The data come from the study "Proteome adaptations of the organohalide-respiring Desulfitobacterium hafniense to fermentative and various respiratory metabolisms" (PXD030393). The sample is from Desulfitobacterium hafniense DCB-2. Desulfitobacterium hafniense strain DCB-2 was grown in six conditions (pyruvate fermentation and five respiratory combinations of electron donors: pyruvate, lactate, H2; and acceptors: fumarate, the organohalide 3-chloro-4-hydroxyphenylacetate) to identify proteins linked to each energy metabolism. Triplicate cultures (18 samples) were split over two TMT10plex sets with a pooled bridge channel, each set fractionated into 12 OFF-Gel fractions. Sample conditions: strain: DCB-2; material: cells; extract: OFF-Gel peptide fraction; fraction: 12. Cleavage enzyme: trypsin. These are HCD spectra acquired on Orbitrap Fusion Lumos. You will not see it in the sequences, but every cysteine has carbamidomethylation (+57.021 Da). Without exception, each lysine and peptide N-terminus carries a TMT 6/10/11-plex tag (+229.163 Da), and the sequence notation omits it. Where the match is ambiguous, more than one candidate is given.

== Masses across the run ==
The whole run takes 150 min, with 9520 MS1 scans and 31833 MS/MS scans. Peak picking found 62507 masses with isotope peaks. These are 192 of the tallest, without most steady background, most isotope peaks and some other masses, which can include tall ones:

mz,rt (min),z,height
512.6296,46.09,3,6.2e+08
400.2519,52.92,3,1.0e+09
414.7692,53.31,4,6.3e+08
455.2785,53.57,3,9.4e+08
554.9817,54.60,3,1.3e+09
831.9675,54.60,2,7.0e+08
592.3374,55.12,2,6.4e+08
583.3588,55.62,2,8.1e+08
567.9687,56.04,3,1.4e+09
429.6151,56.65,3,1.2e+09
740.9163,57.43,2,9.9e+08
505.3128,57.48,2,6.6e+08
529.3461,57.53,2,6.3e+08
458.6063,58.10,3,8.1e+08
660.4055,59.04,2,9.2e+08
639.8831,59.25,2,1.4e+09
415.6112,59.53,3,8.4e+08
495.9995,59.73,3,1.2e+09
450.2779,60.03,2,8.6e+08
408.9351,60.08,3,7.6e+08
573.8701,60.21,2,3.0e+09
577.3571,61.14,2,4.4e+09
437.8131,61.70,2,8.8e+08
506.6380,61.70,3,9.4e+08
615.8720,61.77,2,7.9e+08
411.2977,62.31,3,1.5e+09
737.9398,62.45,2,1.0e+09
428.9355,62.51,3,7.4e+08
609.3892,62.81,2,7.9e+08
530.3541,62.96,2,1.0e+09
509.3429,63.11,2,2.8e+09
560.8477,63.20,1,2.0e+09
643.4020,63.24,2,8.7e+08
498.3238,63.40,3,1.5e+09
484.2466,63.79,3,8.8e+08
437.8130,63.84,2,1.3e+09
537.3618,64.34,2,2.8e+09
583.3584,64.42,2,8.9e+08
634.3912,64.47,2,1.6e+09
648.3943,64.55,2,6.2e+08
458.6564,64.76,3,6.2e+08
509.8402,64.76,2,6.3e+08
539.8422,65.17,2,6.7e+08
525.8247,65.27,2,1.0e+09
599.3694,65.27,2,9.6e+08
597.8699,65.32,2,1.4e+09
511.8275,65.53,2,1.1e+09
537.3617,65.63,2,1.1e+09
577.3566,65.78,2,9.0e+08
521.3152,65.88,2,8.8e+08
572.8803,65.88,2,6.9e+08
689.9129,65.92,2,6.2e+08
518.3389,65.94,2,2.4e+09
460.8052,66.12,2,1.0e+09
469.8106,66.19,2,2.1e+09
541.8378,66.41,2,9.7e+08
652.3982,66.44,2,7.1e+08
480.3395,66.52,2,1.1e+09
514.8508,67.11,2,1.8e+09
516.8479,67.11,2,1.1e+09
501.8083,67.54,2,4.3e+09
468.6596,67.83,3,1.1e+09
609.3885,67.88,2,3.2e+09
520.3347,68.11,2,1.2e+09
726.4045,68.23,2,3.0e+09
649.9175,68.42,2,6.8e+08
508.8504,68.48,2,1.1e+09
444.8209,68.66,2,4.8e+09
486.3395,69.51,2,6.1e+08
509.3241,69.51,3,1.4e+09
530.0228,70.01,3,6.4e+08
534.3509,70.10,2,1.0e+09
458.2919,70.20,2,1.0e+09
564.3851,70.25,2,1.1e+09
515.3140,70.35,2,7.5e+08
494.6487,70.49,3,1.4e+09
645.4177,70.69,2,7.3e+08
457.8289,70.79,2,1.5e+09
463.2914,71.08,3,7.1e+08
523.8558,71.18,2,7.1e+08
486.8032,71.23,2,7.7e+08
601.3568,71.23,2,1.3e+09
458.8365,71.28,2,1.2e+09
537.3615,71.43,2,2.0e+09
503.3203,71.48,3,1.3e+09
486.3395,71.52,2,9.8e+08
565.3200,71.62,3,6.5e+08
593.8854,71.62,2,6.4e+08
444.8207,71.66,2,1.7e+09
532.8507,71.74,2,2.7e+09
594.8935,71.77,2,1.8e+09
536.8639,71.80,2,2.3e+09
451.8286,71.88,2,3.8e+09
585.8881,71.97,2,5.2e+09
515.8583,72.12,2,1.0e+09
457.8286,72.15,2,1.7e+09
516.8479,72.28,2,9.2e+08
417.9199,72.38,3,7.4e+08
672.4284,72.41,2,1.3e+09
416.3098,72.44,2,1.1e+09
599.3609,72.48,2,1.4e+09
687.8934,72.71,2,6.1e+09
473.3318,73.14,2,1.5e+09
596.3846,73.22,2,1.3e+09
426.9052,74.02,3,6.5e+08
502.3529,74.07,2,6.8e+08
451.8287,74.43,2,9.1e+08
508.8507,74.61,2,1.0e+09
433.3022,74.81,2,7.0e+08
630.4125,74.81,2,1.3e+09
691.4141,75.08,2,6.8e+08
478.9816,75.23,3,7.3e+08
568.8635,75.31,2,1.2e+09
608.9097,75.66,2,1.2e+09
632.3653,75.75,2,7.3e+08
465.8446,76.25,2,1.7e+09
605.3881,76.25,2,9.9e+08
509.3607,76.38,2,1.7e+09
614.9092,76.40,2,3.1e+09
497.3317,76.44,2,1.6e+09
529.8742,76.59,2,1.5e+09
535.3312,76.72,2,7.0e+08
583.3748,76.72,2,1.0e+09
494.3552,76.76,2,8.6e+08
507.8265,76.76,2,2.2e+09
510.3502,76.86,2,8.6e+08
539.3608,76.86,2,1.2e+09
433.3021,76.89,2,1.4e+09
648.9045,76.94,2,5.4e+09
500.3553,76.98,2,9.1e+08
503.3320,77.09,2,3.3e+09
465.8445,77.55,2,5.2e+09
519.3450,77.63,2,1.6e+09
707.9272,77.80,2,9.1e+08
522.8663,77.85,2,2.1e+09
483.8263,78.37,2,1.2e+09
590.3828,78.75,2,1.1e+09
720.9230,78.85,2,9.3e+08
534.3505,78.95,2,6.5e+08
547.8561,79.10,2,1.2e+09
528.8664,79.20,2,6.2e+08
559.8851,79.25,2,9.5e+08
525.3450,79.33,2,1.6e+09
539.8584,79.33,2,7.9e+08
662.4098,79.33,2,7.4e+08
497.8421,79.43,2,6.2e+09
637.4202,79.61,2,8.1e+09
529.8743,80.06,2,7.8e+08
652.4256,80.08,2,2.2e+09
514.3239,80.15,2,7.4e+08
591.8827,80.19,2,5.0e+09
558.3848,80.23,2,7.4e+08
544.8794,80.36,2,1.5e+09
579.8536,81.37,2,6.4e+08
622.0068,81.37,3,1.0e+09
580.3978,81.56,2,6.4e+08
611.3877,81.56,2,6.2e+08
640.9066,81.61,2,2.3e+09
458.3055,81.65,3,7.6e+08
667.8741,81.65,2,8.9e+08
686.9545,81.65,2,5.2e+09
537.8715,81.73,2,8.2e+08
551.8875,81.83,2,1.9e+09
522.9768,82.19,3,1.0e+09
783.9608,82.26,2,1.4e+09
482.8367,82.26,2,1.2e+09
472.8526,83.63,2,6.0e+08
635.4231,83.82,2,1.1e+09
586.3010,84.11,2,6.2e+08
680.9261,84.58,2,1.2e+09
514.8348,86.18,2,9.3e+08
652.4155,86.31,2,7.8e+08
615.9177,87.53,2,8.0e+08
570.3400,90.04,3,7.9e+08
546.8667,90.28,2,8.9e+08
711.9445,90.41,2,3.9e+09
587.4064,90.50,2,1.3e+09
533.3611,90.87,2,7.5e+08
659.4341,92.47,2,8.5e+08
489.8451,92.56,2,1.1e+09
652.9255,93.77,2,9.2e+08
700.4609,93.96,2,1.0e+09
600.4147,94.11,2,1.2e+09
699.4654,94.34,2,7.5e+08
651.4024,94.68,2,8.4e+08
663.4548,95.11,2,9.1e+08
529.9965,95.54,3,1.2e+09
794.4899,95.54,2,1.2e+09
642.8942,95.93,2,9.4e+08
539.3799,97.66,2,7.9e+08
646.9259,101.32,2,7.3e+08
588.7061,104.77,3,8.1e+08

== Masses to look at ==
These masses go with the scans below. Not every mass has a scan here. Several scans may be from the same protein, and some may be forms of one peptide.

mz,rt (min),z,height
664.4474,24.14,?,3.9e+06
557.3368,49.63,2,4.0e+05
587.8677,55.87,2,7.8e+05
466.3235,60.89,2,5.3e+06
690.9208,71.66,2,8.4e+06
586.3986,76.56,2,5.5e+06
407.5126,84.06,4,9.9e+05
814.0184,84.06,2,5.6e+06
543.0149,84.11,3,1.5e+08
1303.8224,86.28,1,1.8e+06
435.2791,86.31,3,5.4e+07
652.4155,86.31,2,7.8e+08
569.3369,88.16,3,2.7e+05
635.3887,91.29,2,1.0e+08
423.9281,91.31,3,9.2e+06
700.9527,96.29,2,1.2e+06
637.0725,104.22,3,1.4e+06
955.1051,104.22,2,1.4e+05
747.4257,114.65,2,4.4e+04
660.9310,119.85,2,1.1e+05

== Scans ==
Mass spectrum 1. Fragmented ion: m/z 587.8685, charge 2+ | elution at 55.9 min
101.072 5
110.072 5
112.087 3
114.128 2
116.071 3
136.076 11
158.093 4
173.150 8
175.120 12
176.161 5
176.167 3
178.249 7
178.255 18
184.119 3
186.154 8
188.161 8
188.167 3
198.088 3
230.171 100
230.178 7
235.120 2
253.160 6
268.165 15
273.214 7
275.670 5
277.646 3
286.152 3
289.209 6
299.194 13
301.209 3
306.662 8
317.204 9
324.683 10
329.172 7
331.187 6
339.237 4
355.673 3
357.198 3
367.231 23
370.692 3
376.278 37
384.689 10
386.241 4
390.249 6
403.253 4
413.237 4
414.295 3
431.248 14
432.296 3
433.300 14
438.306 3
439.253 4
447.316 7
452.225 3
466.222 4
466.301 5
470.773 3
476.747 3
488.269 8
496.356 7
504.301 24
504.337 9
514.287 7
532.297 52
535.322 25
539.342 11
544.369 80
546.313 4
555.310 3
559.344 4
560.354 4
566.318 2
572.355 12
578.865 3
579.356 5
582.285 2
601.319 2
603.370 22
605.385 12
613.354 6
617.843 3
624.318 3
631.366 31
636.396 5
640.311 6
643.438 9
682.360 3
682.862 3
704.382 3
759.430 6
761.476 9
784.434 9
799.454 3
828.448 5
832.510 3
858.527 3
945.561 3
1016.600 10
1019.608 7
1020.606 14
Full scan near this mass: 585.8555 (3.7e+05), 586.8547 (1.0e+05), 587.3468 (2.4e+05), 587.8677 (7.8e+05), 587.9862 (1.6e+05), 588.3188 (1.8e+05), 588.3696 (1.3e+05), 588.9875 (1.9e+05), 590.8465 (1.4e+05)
Fragment assignments:
m/z 230.17: intact tag
m/z 289.21: a1
m/z 317.20: b1
m/z 376.28: y1
m/z 403.25: a2
m/z 413.24: b2-H2O
m/z 431.25: b2
m/z 447.32: y2
m/z 504.30: a3
m/z 514.29: b3-H2O
m/z 532.30: b3
m/z 544.37: y3
m/z 578.87: prec-H2O^2+
m/z 579.36: prec-NH3^2+
m/z 603.37: a4
m/z 613.35: b4-H2O
m/z 631.37: b4
m/z 643.44: y4
m/z 799.45: b6
m/z 858.53: y6
Leading candidate: SNTVPAK (0.99)

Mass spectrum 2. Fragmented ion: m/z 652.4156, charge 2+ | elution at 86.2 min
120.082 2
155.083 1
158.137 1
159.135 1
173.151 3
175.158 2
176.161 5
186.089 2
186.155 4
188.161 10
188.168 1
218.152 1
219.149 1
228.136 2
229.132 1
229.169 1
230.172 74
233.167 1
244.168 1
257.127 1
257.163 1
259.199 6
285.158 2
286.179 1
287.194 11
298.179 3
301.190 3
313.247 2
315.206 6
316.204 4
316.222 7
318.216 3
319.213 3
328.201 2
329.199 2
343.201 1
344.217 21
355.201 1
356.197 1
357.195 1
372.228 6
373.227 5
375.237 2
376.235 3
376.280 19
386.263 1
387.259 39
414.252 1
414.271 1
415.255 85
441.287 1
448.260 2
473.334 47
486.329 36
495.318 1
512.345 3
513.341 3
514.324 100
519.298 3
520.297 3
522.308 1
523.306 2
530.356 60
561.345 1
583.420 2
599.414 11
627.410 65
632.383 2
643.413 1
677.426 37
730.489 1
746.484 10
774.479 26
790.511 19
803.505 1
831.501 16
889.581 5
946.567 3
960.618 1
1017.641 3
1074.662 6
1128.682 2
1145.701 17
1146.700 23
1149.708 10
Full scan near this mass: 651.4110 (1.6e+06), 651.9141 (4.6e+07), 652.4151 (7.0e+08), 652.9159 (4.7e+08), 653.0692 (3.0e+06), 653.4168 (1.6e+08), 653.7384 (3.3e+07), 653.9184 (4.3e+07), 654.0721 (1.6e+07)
Fragment assignments:
m/z 120.08: immonium F
m/z 155.08: GP internal
m/z 228.14: GAV internal
m/z 230.17: intact tag
m/z 259.20: a1
m/z 287.19: b1
m/z 316.22: a2
m/z 344.22: b2
m/z 376.28: y1
m/z 387.26: a3
m/z 415.26: b3
m/z 473.33: y2
m/z 486.33: a4
m/z 512.35: y3-H2O
m/z 514.32: b4
m/z 530.36: y3
m/z 599.41: a5
m/z 627.41: b5
m/z 643.41: prec-H2O^2+
m/z 677.43: y4
m/z 746.48: a6
m/z 774.48: b6
m/z 790.51: y5
m/z 803.51: a7
m/z 831.50: b7
m/z 889.58: y6
m/z 960.62: y7
m/z 1017.64: y8
Leading candidate: GGAVLFGPK (0.99)

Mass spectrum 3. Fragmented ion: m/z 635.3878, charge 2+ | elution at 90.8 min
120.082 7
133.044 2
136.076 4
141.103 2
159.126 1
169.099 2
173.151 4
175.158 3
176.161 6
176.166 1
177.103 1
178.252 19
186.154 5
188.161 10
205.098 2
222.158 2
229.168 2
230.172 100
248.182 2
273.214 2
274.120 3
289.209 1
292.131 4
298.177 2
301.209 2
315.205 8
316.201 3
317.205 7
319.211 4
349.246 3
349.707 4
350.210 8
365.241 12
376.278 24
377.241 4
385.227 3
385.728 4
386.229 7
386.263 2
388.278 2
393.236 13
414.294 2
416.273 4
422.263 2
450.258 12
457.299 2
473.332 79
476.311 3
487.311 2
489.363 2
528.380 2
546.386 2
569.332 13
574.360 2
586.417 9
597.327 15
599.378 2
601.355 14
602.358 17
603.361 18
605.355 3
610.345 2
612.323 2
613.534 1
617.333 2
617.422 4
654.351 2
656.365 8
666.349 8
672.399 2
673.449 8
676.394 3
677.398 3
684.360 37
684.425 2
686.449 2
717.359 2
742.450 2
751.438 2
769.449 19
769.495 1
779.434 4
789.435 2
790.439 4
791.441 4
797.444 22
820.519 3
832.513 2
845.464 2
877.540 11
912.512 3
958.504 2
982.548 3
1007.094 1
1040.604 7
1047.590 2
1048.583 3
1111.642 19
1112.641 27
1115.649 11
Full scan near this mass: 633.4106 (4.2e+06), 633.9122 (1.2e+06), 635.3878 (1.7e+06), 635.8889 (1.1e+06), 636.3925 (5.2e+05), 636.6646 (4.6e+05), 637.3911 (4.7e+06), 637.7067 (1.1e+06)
Fragment assignments:
m/z 120.08: immonium F
m/z 136.08: immonium Y
m/z 230.17: intact tag
m/z 274.12: GFS-H2O internal
m/z 292.13: GFS internal
m/z 298.18: SLP internal
m/z 365.24: a1
m/z 376.28: y1
m/z 393.24: b1
m/z 422.26: a2
m/z 450.26: b2
m/z 473.33: y2
m/z 569.33: a3
m/z 586.42: y3
m/z 597.33: b3
m/z 656.37: a4
m/z 666.35: b4-H2O
m/z 673.45: y4
m/z 684.36: b4
m/z 769.45: a5
m/z 779.43: b5-H2O
m/z 797.44: b5
m/z 820.52: y5
m/z 877.54: y6
Leading candidate: YGFSLPK (0.99)
Probably co-isolated: INCLNNISQAGLK (3+, m/z 635.04): b2 457.30, y2 489.36, y3 546.39, b3 617.33, y4 617.42, y6 832.51, b6 958.50

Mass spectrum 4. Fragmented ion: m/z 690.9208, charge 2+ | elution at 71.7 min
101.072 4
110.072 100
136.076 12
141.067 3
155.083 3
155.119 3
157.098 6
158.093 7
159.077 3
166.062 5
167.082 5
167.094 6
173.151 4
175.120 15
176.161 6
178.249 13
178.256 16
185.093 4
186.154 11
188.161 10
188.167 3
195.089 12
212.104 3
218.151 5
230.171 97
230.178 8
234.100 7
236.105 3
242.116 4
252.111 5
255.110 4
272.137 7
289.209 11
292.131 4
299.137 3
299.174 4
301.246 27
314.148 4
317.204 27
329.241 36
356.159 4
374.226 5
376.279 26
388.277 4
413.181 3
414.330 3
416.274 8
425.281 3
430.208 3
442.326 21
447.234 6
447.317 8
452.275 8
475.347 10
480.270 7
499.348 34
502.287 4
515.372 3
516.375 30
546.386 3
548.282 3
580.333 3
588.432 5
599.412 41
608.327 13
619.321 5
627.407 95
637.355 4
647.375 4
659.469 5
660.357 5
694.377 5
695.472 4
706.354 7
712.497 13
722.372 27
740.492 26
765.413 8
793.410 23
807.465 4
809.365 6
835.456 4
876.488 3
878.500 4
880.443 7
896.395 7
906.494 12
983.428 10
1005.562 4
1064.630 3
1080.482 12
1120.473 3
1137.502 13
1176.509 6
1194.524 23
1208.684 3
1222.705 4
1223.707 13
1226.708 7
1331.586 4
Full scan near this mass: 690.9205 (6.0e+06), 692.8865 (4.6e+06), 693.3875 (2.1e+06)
Fragment assignments:
m/z 101.07: immonium Q
m/z 136.08: immonium Y
m/z 230.17: intact tag
m/z 289.21: a1
m/z 317.20: b1
m/z 376.28: y1
m/z 452.28: a2
m/z 475.35: y2
m/z 480.27: b2
m/z 580.33: a3
m/z 588.43: y3
m/z 608.33: b3
m/z 659.47: y4
m/z 694.38: a4
m/z 722.37: b4
m/z 765.41: a5
m/z 793.41: b5
m/z 878.50: a6
m/z 906.49: b6
m/z 1005.56: b7
m/z 1064.63: y7
Leading candidate: SYQNALVK (0.99)

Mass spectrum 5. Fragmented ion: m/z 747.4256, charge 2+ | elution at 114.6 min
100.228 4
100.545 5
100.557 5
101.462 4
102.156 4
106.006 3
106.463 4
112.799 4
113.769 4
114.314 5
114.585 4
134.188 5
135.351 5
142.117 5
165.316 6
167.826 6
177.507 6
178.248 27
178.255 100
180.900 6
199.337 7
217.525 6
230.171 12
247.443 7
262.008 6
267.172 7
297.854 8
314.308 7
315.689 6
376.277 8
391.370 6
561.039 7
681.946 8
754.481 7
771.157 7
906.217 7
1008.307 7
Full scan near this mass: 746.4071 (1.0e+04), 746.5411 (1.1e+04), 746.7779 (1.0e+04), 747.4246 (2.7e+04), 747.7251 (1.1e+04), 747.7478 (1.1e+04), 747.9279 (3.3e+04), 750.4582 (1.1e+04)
Fragment assignments: none made
Leading candidate: not identified

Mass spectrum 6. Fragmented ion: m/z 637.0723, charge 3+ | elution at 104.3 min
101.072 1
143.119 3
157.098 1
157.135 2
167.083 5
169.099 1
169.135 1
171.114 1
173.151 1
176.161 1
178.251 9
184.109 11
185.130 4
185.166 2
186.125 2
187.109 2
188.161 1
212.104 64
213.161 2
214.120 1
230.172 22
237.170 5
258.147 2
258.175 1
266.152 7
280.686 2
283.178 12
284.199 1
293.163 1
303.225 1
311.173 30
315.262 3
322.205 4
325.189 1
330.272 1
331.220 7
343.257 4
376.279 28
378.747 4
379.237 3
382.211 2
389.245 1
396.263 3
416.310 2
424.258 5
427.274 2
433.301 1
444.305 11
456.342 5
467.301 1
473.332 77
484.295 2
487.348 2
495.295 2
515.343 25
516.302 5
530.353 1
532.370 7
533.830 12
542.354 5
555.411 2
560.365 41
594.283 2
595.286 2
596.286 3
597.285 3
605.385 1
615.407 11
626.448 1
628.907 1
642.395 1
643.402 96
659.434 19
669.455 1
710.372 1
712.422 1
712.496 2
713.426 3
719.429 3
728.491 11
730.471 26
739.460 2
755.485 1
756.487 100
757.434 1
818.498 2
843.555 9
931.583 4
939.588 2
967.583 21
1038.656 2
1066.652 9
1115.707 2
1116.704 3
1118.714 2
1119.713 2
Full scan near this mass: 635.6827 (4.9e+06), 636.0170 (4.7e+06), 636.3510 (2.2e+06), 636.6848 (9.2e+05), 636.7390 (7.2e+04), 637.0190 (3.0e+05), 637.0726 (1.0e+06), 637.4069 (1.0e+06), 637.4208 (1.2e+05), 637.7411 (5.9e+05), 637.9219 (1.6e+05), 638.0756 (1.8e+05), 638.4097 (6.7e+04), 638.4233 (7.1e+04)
Fragment assignments:
m/z 101.07: immonium Q
m/z 143.12: AV-CO internal
m/z 157.14: IA-CO internal
m/z 169.10: VS-H2O internal
m/z 171.11: AV internal
m/z 184.11: PN-CO internal
m/z 185.13: IA internal
m/z 185.17: VI-CO internal
m/z 186.13: NV-CO internal
m/z 187.11: VS internal
m/z 212.10: PN internal
m/z 213.16: VI internal
m/z 214.12: NV internal
m/z 230.17: intact tag
m/z 237.17: y2^2+
m/z 258.15: AVS internal
m/z 280.69: y3^2+
m/z 284.20: VIA internal
m/z 303.23: a1
m/z 311.17: PNV internal
m/z 325.19: IPN internal
m/z 331.22: b1
m/z 376.28: y1
m/z 416.31: a2
m/z 424.26: IPNV internal
m/z 444.31: b2
m/z 473.33: y2
m/z 487.35: a3
m/z 495.30: PNVIA internal
m/z 515.34: b3
m/z 542.35: y3-H2O
m/z 560.37: y3
m/z 615.41: a4
m/z 643.40: b4
m/z 659.43: y4
m/z 728.49: a5
m/z 730.47: y5
m/z 739.46: b5-NH3
m/z 756.49: b5
m/z 843.56: y6
m/z 939.59: a7
m/z 967.58: b7
m/z 1038.66: y8-H2O
m/z 1066.65: b8
Leading candidate: TIAQIPNVIAVSPK (0.99)

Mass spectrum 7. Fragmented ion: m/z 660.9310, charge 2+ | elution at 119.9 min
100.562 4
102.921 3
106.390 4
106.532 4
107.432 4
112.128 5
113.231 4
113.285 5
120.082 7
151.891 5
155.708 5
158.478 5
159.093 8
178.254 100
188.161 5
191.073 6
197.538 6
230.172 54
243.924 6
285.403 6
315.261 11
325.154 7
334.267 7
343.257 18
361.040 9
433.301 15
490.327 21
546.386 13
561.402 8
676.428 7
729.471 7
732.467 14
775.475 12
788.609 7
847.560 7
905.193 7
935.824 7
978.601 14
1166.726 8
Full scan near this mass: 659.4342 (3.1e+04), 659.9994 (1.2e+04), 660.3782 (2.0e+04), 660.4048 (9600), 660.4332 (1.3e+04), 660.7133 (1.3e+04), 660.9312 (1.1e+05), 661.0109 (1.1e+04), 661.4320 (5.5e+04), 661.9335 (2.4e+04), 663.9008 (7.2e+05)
Fragment assignments:
m/z 120.08: immonium F
m/z 159.09: immonium W
m/z 230.17: intact tag
m/z 315.26: a1
m/z 343.26: b1
m/z 433.30: y2
m/z 490.33: b2
m/z 546.39: y3
m/z 561.40: a3
m/z 732.47: y4
m/z 775.48: b4
m/z 978.60: y6
Leading candidate: LFVWLGK (0.98)

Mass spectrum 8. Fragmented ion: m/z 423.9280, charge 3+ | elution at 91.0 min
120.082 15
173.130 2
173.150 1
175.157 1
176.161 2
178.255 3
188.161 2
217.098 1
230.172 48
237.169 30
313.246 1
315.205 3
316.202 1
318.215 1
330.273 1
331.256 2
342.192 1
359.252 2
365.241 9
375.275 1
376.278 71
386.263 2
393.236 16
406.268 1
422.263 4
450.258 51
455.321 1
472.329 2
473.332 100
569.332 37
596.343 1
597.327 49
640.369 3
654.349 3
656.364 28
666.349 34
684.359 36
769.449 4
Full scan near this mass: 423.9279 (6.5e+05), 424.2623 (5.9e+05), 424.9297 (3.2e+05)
The same neutral mass as scan 3, in a different charge state and at about the same time. Shared peaks include scan 3's b1, b2, b3, b4, y1 and y2.
Fragment assignments:
m/z 120.08: immonium F
m/z 230.17: intact tag
m/z 237.17: y2^2+
m/z 359.25: y1-NH3
m/z 365.24: a1
m/z 376.28: y1
m/z 393.24: b1
m/z 422.26: a2
m/z 450.26: b2
m/z 455.32: y2-H2O
m/z 473.33: y2
m/z 569.33: a3
m/z 597.33: b3
m/z 656.36: a4
m/z 666.35: b4-H2O
m/z 684.36: b4
Leading candidate: YGFSLPK (0.99)

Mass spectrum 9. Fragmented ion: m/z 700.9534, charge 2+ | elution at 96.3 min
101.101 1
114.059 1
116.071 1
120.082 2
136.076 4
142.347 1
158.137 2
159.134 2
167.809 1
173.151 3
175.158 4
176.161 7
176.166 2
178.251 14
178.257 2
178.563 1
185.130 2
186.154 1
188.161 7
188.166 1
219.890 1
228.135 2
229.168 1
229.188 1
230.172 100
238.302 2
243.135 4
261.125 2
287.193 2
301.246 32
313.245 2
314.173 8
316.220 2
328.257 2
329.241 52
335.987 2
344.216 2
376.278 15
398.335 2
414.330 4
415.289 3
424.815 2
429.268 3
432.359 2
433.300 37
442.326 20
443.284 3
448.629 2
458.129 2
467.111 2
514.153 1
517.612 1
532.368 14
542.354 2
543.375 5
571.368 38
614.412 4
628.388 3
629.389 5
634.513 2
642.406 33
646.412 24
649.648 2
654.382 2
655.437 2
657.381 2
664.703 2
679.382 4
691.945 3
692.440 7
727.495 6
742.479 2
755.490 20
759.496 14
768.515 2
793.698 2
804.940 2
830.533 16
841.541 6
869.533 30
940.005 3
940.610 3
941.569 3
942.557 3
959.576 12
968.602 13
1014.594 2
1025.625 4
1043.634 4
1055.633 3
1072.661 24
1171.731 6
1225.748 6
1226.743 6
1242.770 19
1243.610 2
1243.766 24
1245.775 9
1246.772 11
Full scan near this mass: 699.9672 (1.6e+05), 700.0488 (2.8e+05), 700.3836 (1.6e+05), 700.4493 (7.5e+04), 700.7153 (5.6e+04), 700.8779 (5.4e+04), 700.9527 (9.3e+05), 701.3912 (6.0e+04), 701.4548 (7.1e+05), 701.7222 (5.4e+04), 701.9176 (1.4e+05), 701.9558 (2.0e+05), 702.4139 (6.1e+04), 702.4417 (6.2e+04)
Fragment assignments:
m/z 185.13: AL internal
m/z 228.14: LN internal
m/z 230.17: intact tag
m/z 243.14: LQ(deam) internal
m/z 301.25: a1
m/z 314.17: LQ(deam)A internal
m/z 329.24: b1
m/z 376.28: y1
m/z 414.33: a2
m/z 415.29: y2-H2O
m/z 433.30: y2
m/z 442.33: b2
m/z 532.37: y3
m/z 543.38: a3
m/z 571.37: b3
m/z 614.41: a4
m/z 629.39: y4-NH3
m/z 642.41: b4
m/z 646.41: y4
m/z 691.95: prec-H2O^2+
m/z 692.44: prec-NH3^2+
m/z 727.50: a5
m/z 755.49: b5
m/z 759.50: y5
m/z 830.53: y6
m/z 841.54: a6
m/z 869.53: b6
m/z 940.61: a7
m/z 942.56: y7-NH3
m/z 959.58: y7
m/z 968.60: b7
m/z 1025.63: b8
m/z 1055.63: y8-NH3
m/z 1072.66: y8
Leading candidate: VLQ(deam)ALNVGK (0.99)

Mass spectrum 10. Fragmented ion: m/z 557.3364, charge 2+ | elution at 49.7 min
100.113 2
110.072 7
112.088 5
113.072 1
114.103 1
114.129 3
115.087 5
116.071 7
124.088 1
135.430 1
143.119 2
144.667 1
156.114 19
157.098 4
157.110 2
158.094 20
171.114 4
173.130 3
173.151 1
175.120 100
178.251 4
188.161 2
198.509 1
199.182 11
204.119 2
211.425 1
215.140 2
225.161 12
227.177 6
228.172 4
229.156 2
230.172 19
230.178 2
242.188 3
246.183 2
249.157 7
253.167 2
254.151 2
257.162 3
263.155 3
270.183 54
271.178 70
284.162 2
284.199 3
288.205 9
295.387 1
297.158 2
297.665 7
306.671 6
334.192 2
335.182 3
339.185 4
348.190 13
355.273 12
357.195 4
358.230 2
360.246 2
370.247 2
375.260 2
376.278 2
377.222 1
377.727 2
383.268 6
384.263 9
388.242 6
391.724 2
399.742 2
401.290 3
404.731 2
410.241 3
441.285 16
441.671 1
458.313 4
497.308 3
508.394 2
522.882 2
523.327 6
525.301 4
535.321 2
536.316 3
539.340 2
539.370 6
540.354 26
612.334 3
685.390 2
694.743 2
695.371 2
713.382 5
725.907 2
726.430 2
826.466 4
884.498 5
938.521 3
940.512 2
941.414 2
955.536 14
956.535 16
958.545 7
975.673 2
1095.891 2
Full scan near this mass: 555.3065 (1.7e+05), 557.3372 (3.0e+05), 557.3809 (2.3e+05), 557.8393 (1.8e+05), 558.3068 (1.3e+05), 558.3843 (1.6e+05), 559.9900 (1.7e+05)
Fragment assignments:
m/z 110.07: immonium H
m/z 112.09: immonium R-NH3
m/z 157.11: y1-H2O
m/z 158.09: y1-NH3
m/z 175.12: y1
m/z 199.18: LL-CO internal
m/z 215.14: TL internal
m/z 227.18: LL internal
m/z 230.17: intact tag
m/z 271.18: y2-NH3
m/z 288.21: y2
m/z 297.67: b4-H2O^2+
m/z 306.67: b4^2+
m/z 348.19: b5-H2O^2+
m/z 357.20: b5^2+
m/z 360.25: a2
m/z 384.26: y3-NH3
m/z 388.24: b2
m/z 401.29: y3
m/z 404.73: b6-H2O^2+
m/z 497.31: a3
m/z 525.30: b3
m/z 612.33: b4
m/z 685.39: a5
m/z 695.37: b5-H2O
m/z 713.38: b5
m/z 726.43: y6
m/z 826.47: b6
Leading candidate: GTHSTLLR (0.98)

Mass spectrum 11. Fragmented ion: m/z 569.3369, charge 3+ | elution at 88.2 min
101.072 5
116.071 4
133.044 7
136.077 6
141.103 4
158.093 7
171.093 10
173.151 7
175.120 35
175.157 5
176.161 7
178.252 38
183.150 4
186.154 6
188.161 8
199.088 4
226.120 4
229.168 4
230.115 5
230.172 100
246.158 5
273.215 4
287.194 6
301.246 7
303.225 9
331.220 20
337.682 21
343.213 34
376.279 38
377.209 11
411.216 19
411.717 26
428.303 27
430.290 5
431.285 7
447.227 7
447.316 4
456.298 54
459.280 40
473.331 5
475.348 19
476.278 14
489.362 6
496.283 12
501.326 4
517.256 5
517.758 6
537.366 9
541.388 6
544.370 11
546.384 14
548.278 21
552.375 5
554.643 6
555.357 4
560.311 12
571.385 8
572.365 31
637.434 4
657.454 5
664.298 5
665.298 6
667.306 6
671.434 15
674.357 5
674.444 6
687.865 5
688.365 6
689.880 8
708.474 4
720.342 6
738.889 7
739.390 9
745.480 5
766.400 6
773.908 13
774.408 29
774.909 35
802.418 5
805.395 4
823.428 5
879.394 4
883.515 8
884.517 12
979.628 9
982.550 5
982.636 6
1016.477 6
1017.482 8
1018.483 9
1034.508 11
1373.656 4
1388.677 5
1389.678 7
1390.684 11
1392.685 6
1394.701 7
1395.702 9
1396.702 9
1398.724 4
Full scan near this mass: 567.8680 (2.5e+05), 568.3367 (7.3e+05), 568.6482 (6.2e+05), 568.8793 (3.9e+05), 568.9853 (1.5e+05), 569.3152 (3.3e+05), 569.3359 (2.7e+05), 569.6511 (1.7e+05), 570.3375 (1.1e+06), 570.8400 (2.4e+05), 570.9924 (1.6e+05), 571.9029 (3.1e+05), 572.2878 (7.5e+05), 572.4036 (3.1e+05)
Fragment assignments: none made
Leading candidate: no peptide assigned

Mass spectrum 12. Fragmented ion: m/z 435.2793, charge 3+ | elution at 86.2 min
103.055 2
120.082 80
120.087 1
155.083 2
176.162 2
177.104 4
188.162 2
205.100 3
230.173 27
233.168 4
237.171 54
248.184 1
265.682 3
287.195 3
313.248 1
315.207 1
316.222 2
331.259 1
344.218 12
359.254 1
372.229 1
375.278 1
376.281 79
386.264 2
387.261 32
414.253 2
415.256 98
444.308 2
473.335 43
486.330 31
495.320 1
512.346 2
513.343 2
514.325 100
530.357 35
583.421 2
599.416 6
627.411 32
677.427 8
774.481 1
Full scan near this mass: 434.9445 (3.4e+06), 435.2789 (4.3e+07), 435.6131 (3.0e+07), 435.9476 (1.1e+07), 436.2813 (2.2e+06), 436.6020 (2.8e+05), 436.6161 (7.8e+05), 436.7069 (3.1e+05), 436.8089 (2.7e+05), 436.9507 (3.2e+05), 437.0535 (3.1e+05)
Same neutral mass as scan 2, in a different charge state and at about the same time. Recurring here: that scan's b3, b4, b5, b6, y1, y2, y3 and y4.
Fragment assignments:
m/z 120.08: immonium F
m/z 155.08: GP internal
m/z 177.10: FG-CO internal
m/z 205.10: FG internal
m/z 230.17: intact tag
m/z 237.17: y2^2+
m/z 265.68: y3^2+
m/z 287.20: b1
m/z 316.22: a2
m/z 344.22: b2
m/z 359.25: y1-NH3
m/z 376.28: y1
m/z 387.26: a3
m/z 415.26: b3
m/z 473.34: y2
m/z 486.33: a4
m/z 512.35: y3-H2O
m/z 514.33: b4
m/z 530.36: y3
m/z 599.42: a5
m/z 627.41: b5
m/z 677.43: y4
m/z 774.48: b6
Leading candidate: GGAVLFGPK (0.99)

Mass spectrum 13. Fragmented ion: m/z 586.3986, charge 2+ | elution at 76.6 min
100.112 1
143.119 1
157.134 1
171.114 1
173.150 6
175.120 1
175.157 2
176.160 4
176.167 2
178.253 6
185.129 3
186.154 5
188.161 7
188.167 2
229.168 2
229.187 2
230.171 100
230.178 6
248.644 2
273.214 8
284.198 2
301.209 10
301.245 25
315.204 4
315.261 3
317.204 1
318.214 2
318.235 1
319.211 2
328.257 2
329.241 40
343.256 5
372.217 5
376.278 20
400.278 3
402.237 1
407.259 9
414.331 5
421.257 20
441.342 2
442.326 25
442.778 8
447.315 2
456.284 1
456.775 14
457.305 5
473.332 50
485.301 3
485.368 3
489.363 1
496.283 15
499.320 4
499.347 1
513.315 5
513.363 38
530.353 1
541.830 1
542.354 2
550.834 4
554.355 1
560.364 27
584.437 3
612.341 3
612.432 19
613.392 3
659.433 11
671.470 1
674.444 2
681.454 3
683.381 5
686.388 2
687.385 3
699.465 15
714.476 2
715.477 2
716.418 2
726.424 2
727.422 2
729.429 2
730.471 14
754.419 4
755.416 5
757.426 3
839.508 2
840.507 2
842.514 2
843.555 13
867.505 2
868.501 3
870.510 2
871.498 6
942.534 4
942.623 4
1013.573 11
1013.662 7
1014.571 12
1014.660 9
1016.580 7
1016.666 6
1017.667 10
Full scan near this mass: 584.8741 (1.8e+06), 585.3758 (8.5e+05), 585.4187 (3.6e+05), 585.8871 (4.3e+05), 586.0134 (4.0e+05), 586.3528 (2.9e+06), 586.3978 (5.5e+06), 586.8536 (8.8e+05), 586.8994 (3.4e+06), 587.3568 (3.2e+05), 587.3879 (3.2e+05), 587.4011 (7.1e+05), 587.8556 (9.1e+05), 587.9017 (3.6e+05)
Fragment assignments:
m/z 143.12: AV-CO internal
m/z 157.13: IA-CO internal
m/z 171.11: AV internal
m/z 185.13: IA internal
m/z 230.17: intact tag
m/z 284.20: IAV internal
m/z 301.25: a1
m/z 329.24: b1
m/z 376.28: y1
m/z 414.33: a2
m/z 442.33: b2
m/z 473.33: y2
m/z 485.37: a3
m/z 513.36: b3
m/z 542.35: y3-H2O
m/z 560.36: y3
m/z 584.44: a4
m/z 612.43: b4
m/z 659.43: y4
m/z 671.47: a5
m/z 681.45: b5-H2O
m/z 699.47: b5
m/z 730.47: y5
m/z 843.56: y6
Leading candidate: VIAVSPK (0.50); VLAVSPK (0.50)

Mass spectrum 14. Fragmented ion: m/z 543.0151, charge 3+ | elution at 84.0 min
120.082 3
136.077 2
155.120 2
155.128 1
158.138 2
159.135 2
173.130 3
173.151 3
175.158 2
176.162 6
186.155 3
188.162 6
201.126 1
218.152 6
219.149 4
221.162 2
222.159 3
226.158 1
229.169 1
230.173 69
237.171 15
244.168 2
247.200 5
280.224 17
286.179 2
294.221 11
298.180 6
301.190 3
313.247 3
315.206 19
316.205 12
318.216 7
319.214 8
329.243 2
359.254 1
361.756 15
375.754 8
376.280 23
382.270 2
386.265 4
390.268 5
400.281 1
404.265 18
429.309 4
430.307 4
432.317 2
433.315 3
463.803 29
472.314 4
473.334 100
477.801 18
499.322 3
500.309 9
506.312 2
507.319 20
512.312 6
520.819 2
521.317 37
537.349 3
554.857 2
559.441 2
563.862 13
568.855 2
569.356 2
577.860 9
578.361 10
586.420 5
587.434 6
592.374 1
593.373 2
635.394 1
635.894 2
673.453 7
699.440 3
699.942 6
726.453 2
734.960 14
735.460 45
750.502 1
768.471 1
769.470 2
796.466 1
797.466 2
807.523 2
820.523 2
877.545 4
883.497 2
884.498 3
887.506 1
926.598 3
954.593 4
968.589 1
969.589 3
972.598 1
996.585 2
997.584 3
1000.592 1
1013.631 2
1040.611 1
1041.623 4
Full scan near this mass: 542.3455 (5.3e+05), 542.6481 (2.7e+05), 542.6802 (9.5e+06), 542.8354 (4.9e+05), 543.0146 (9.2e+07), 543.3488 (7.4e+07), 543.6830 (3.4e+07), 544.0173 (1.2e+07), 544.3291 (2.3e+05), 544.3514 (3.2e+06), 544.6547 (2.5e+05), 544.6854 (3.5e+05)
Relative to scan 8, this peptide measures about 357.26 Da heavier. Shared peaks include scan 8's y1, y2 and y2^2+. Shifted by that mass: that scan's b1 to 750.50 (b2 here), b2 to 807.52 (b3 here), b3 to 954.59 (b4 here), b4 to 1041.62 (b5 here).
Fragment assignments:
m/z 120.08: immonium F
m/z 136.08: immonium Y
m/z 230.17: intact tag
m/z 237.17: y2^2+
m/z 294.22: b1^2+
m/z 298.18: SLP internal
m/z 359.25: y1-NH3
m/z 375.75: b2^2+
m/z 376.28: y1
m/z 404.27: b3^2+
m/z 473.33: y2
m/z 477.80: b4^2+
m/z 512.31: b5-H2O^2+
m/z 521.32: b5^2+
m/z 559.44: a1
m/z 568.86: b6-H2O^2+
m/z 569.36: b6-H2O^2+ M+1
m/z 577.86: b6^2+
m/z 578.36: b6^2+ M+1
m/z 586.42: y3
m/z 587.43: b1
m/z 673.45: y4
m/z 750.50: b2
m/z 807.52: b3
m/z 820.52: y5
m/z 877.55: y6
m/z 926.60: a4
m/z 954.59: b4
m/z 1013.63: a5
m/z 1040.61: y7
m/z 1041.62: b5
Leading candidate: KYGFSLPK (0.99)

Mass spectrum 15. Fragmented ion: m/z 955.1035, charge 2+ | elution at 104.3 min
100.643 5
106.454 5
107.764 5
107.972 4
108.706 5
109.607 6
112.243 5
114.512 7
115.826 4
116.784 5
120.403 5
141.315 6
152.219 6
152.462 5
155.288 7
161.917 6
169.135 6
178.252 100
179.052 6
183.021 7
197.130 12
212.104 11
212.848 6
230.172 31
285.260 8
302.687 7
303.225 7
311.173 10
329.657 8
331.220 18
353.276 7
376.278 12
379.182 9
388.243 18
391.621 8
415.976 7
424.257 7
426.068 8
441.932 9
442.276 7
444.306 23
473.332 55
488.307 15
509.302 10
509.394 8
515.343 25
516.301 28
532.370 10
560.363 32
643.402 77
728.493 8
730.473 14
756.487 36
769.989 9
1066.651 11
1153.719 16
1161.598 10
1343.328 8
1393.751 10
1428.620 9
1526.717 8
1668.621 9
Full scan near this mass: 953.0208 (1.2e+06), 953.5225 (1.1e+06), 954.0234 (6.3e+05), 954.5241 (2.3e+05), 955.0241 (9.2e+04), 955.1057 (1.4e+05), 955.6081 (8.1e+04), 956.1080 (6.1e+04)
The same neutral mass as scan 6, at another charge and at about the same time. Recurring here: that scan's b3, b4, b5, b8, y1, y2, y3 and y5.
Fragment assignments:
m/z 230.17: intact tag
m/z 303.23: a1
m/z 311.17: PNV internal
m/z 331.22: b1
m/z 376.28: y1
m/z 424.26: IPNV internal
m/z 444.31: b2
m/z 473.33: y2
m/z 515.34: b3
m/z 560.36: y3
m/z 643.40: b4
m/z 728.49: a5
m/z 730.47: y5
m/z 756.49: b5
m/z 1066.65: b8
m/z 1153.72: y9
Leading candidate: TIAQIPNVIAVSPK (0.99)

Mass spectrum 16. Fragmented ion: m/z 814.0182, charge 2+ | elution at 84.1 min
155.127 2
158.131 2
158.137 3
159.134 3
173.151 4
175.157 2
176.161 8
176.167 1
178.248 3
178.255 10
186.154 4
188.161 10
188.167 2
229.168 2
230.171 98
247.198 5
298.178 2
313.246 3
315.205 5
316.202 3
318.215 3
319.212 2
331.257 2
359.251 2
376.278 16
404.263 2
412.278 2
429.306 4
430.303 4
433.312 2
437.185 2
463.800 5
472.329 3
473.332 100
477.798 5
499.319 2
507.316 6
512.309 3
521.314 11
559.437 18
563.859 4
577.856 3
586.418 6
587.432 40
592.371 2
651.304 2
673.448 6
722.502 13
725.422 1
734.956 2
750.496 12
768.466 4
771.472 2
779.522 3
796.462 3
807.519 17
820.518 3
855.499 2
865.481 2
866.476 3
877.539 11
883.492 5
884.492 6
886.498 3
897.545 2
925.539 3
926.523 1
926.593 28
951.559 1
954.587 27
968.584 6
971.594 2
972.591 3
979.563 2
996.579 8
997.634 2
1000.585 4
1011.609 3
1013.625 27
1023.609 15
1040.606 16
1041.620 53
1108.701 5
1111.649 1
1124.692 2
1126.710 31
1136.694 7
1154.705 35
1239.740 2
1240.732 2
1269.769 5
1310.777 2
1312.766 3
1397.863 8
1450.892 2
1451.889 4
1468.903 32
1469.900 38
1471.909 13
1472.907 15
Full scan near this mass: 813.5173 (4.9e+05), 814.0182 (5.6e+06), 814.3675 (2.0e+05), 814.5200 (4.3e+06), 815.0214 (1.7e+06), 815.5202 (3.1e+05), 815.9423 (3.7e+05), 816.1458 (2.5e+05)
The same neutral mass as scan 14, at another charge and at about the same time. Shared peaks include that scan's b6^2+, y1, y2, y3, y4, y5, y6 and y7.
Fragment assignments:
m/z 230.17: intact tag
m/z 298.18: SLP internal
m/z 359.25: y1-NH3
m/z 376.28: y1
m/z 473.33: y2
m/z 477.80: b4^2+
m/z 512.31: b5-H2O^2+
m/z 521.31: b5^2+
m/z 559.44: a1
m/z 577.86: b6^2+
m/z 586.42: y3
m/z 587.43: b1
m/z 673.45: y4
m/z 722.50: a2
m/z 750.50: b2
m/z 779.52: a3
m/z 807.52: b3
m/z 820.52: y5
m/z 877.54: y6
m/z 926.59: a4
m/z 954.59: b4
m/z 1013.63: a5
m/z 1023.61: b5-H2O
m/z 1040.61: y7
m/z 1041.62: b5
m/z 1126.71: a6
m/z 1136.69: b6-H2O
m/z 1154.71: b6
Leading candidate: KYGFSLPK (0.99)

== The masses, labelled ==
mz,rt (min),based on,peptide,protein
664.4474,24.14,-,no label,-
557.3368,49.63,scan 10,GTHSTLLR,rplD
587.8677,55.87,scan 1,SNTVPAK,"CSN3 of Bos taurus, a contaminant"
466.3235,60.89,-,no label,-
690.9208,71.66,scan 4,SYQNALVK,ABC transporter permease (B8FU08)
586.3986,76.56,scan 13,VIAVSPK (I or L uncertain),ABC transporter permease (B8FU08)
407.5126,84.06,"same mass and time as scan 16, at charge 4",KYGFSLPK,rplD
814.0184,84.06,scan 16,KYGFSLPK,rplD
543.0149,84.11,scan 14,KYGFSLPK,rplD
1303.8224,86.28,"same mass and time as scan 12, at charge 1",GGAVLFGPK,rplD
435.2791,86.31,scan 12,GGAVLFGPK,rplD
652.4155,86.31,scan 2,GGAVLFGPK,rplD
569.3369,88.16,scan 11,no label,-
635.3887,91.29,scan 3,YGFSLPK,rplD
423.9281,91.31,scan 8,YGFSLPK,rplD
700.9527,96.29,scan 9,VLQ(deam)ALNVGK,rplD
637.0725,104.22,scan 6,TIAQIPNVIAVSPK,ABC transporter permease (B8FU08)
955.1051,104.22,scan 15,TIAQIPNVIAVSPK,ABC transporter permease (B8FU08)
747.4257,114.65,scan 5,no label,-
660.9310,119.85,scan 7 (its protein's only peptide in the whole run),LFVWLGK,Metal dependent phosphohydrolase (B8G007) (rests on one peptide)

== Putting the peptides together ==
- Scans 2, 3, 8, 9, 10, 12, 14 and 16: 5 peptides of Large ribosomal subunit protein uL4 (rplD, B8G1W7). These scans cover residues 47-54, 85-93, 96-103 and 142-150 of its 207 residues.
- Scans 4, 6, 13 and 15: 3 peptides of ABC transporter permease (Dhaf_0490, B8FU08). These scans cover residues 83-96 and 267-274 of its 443 residues.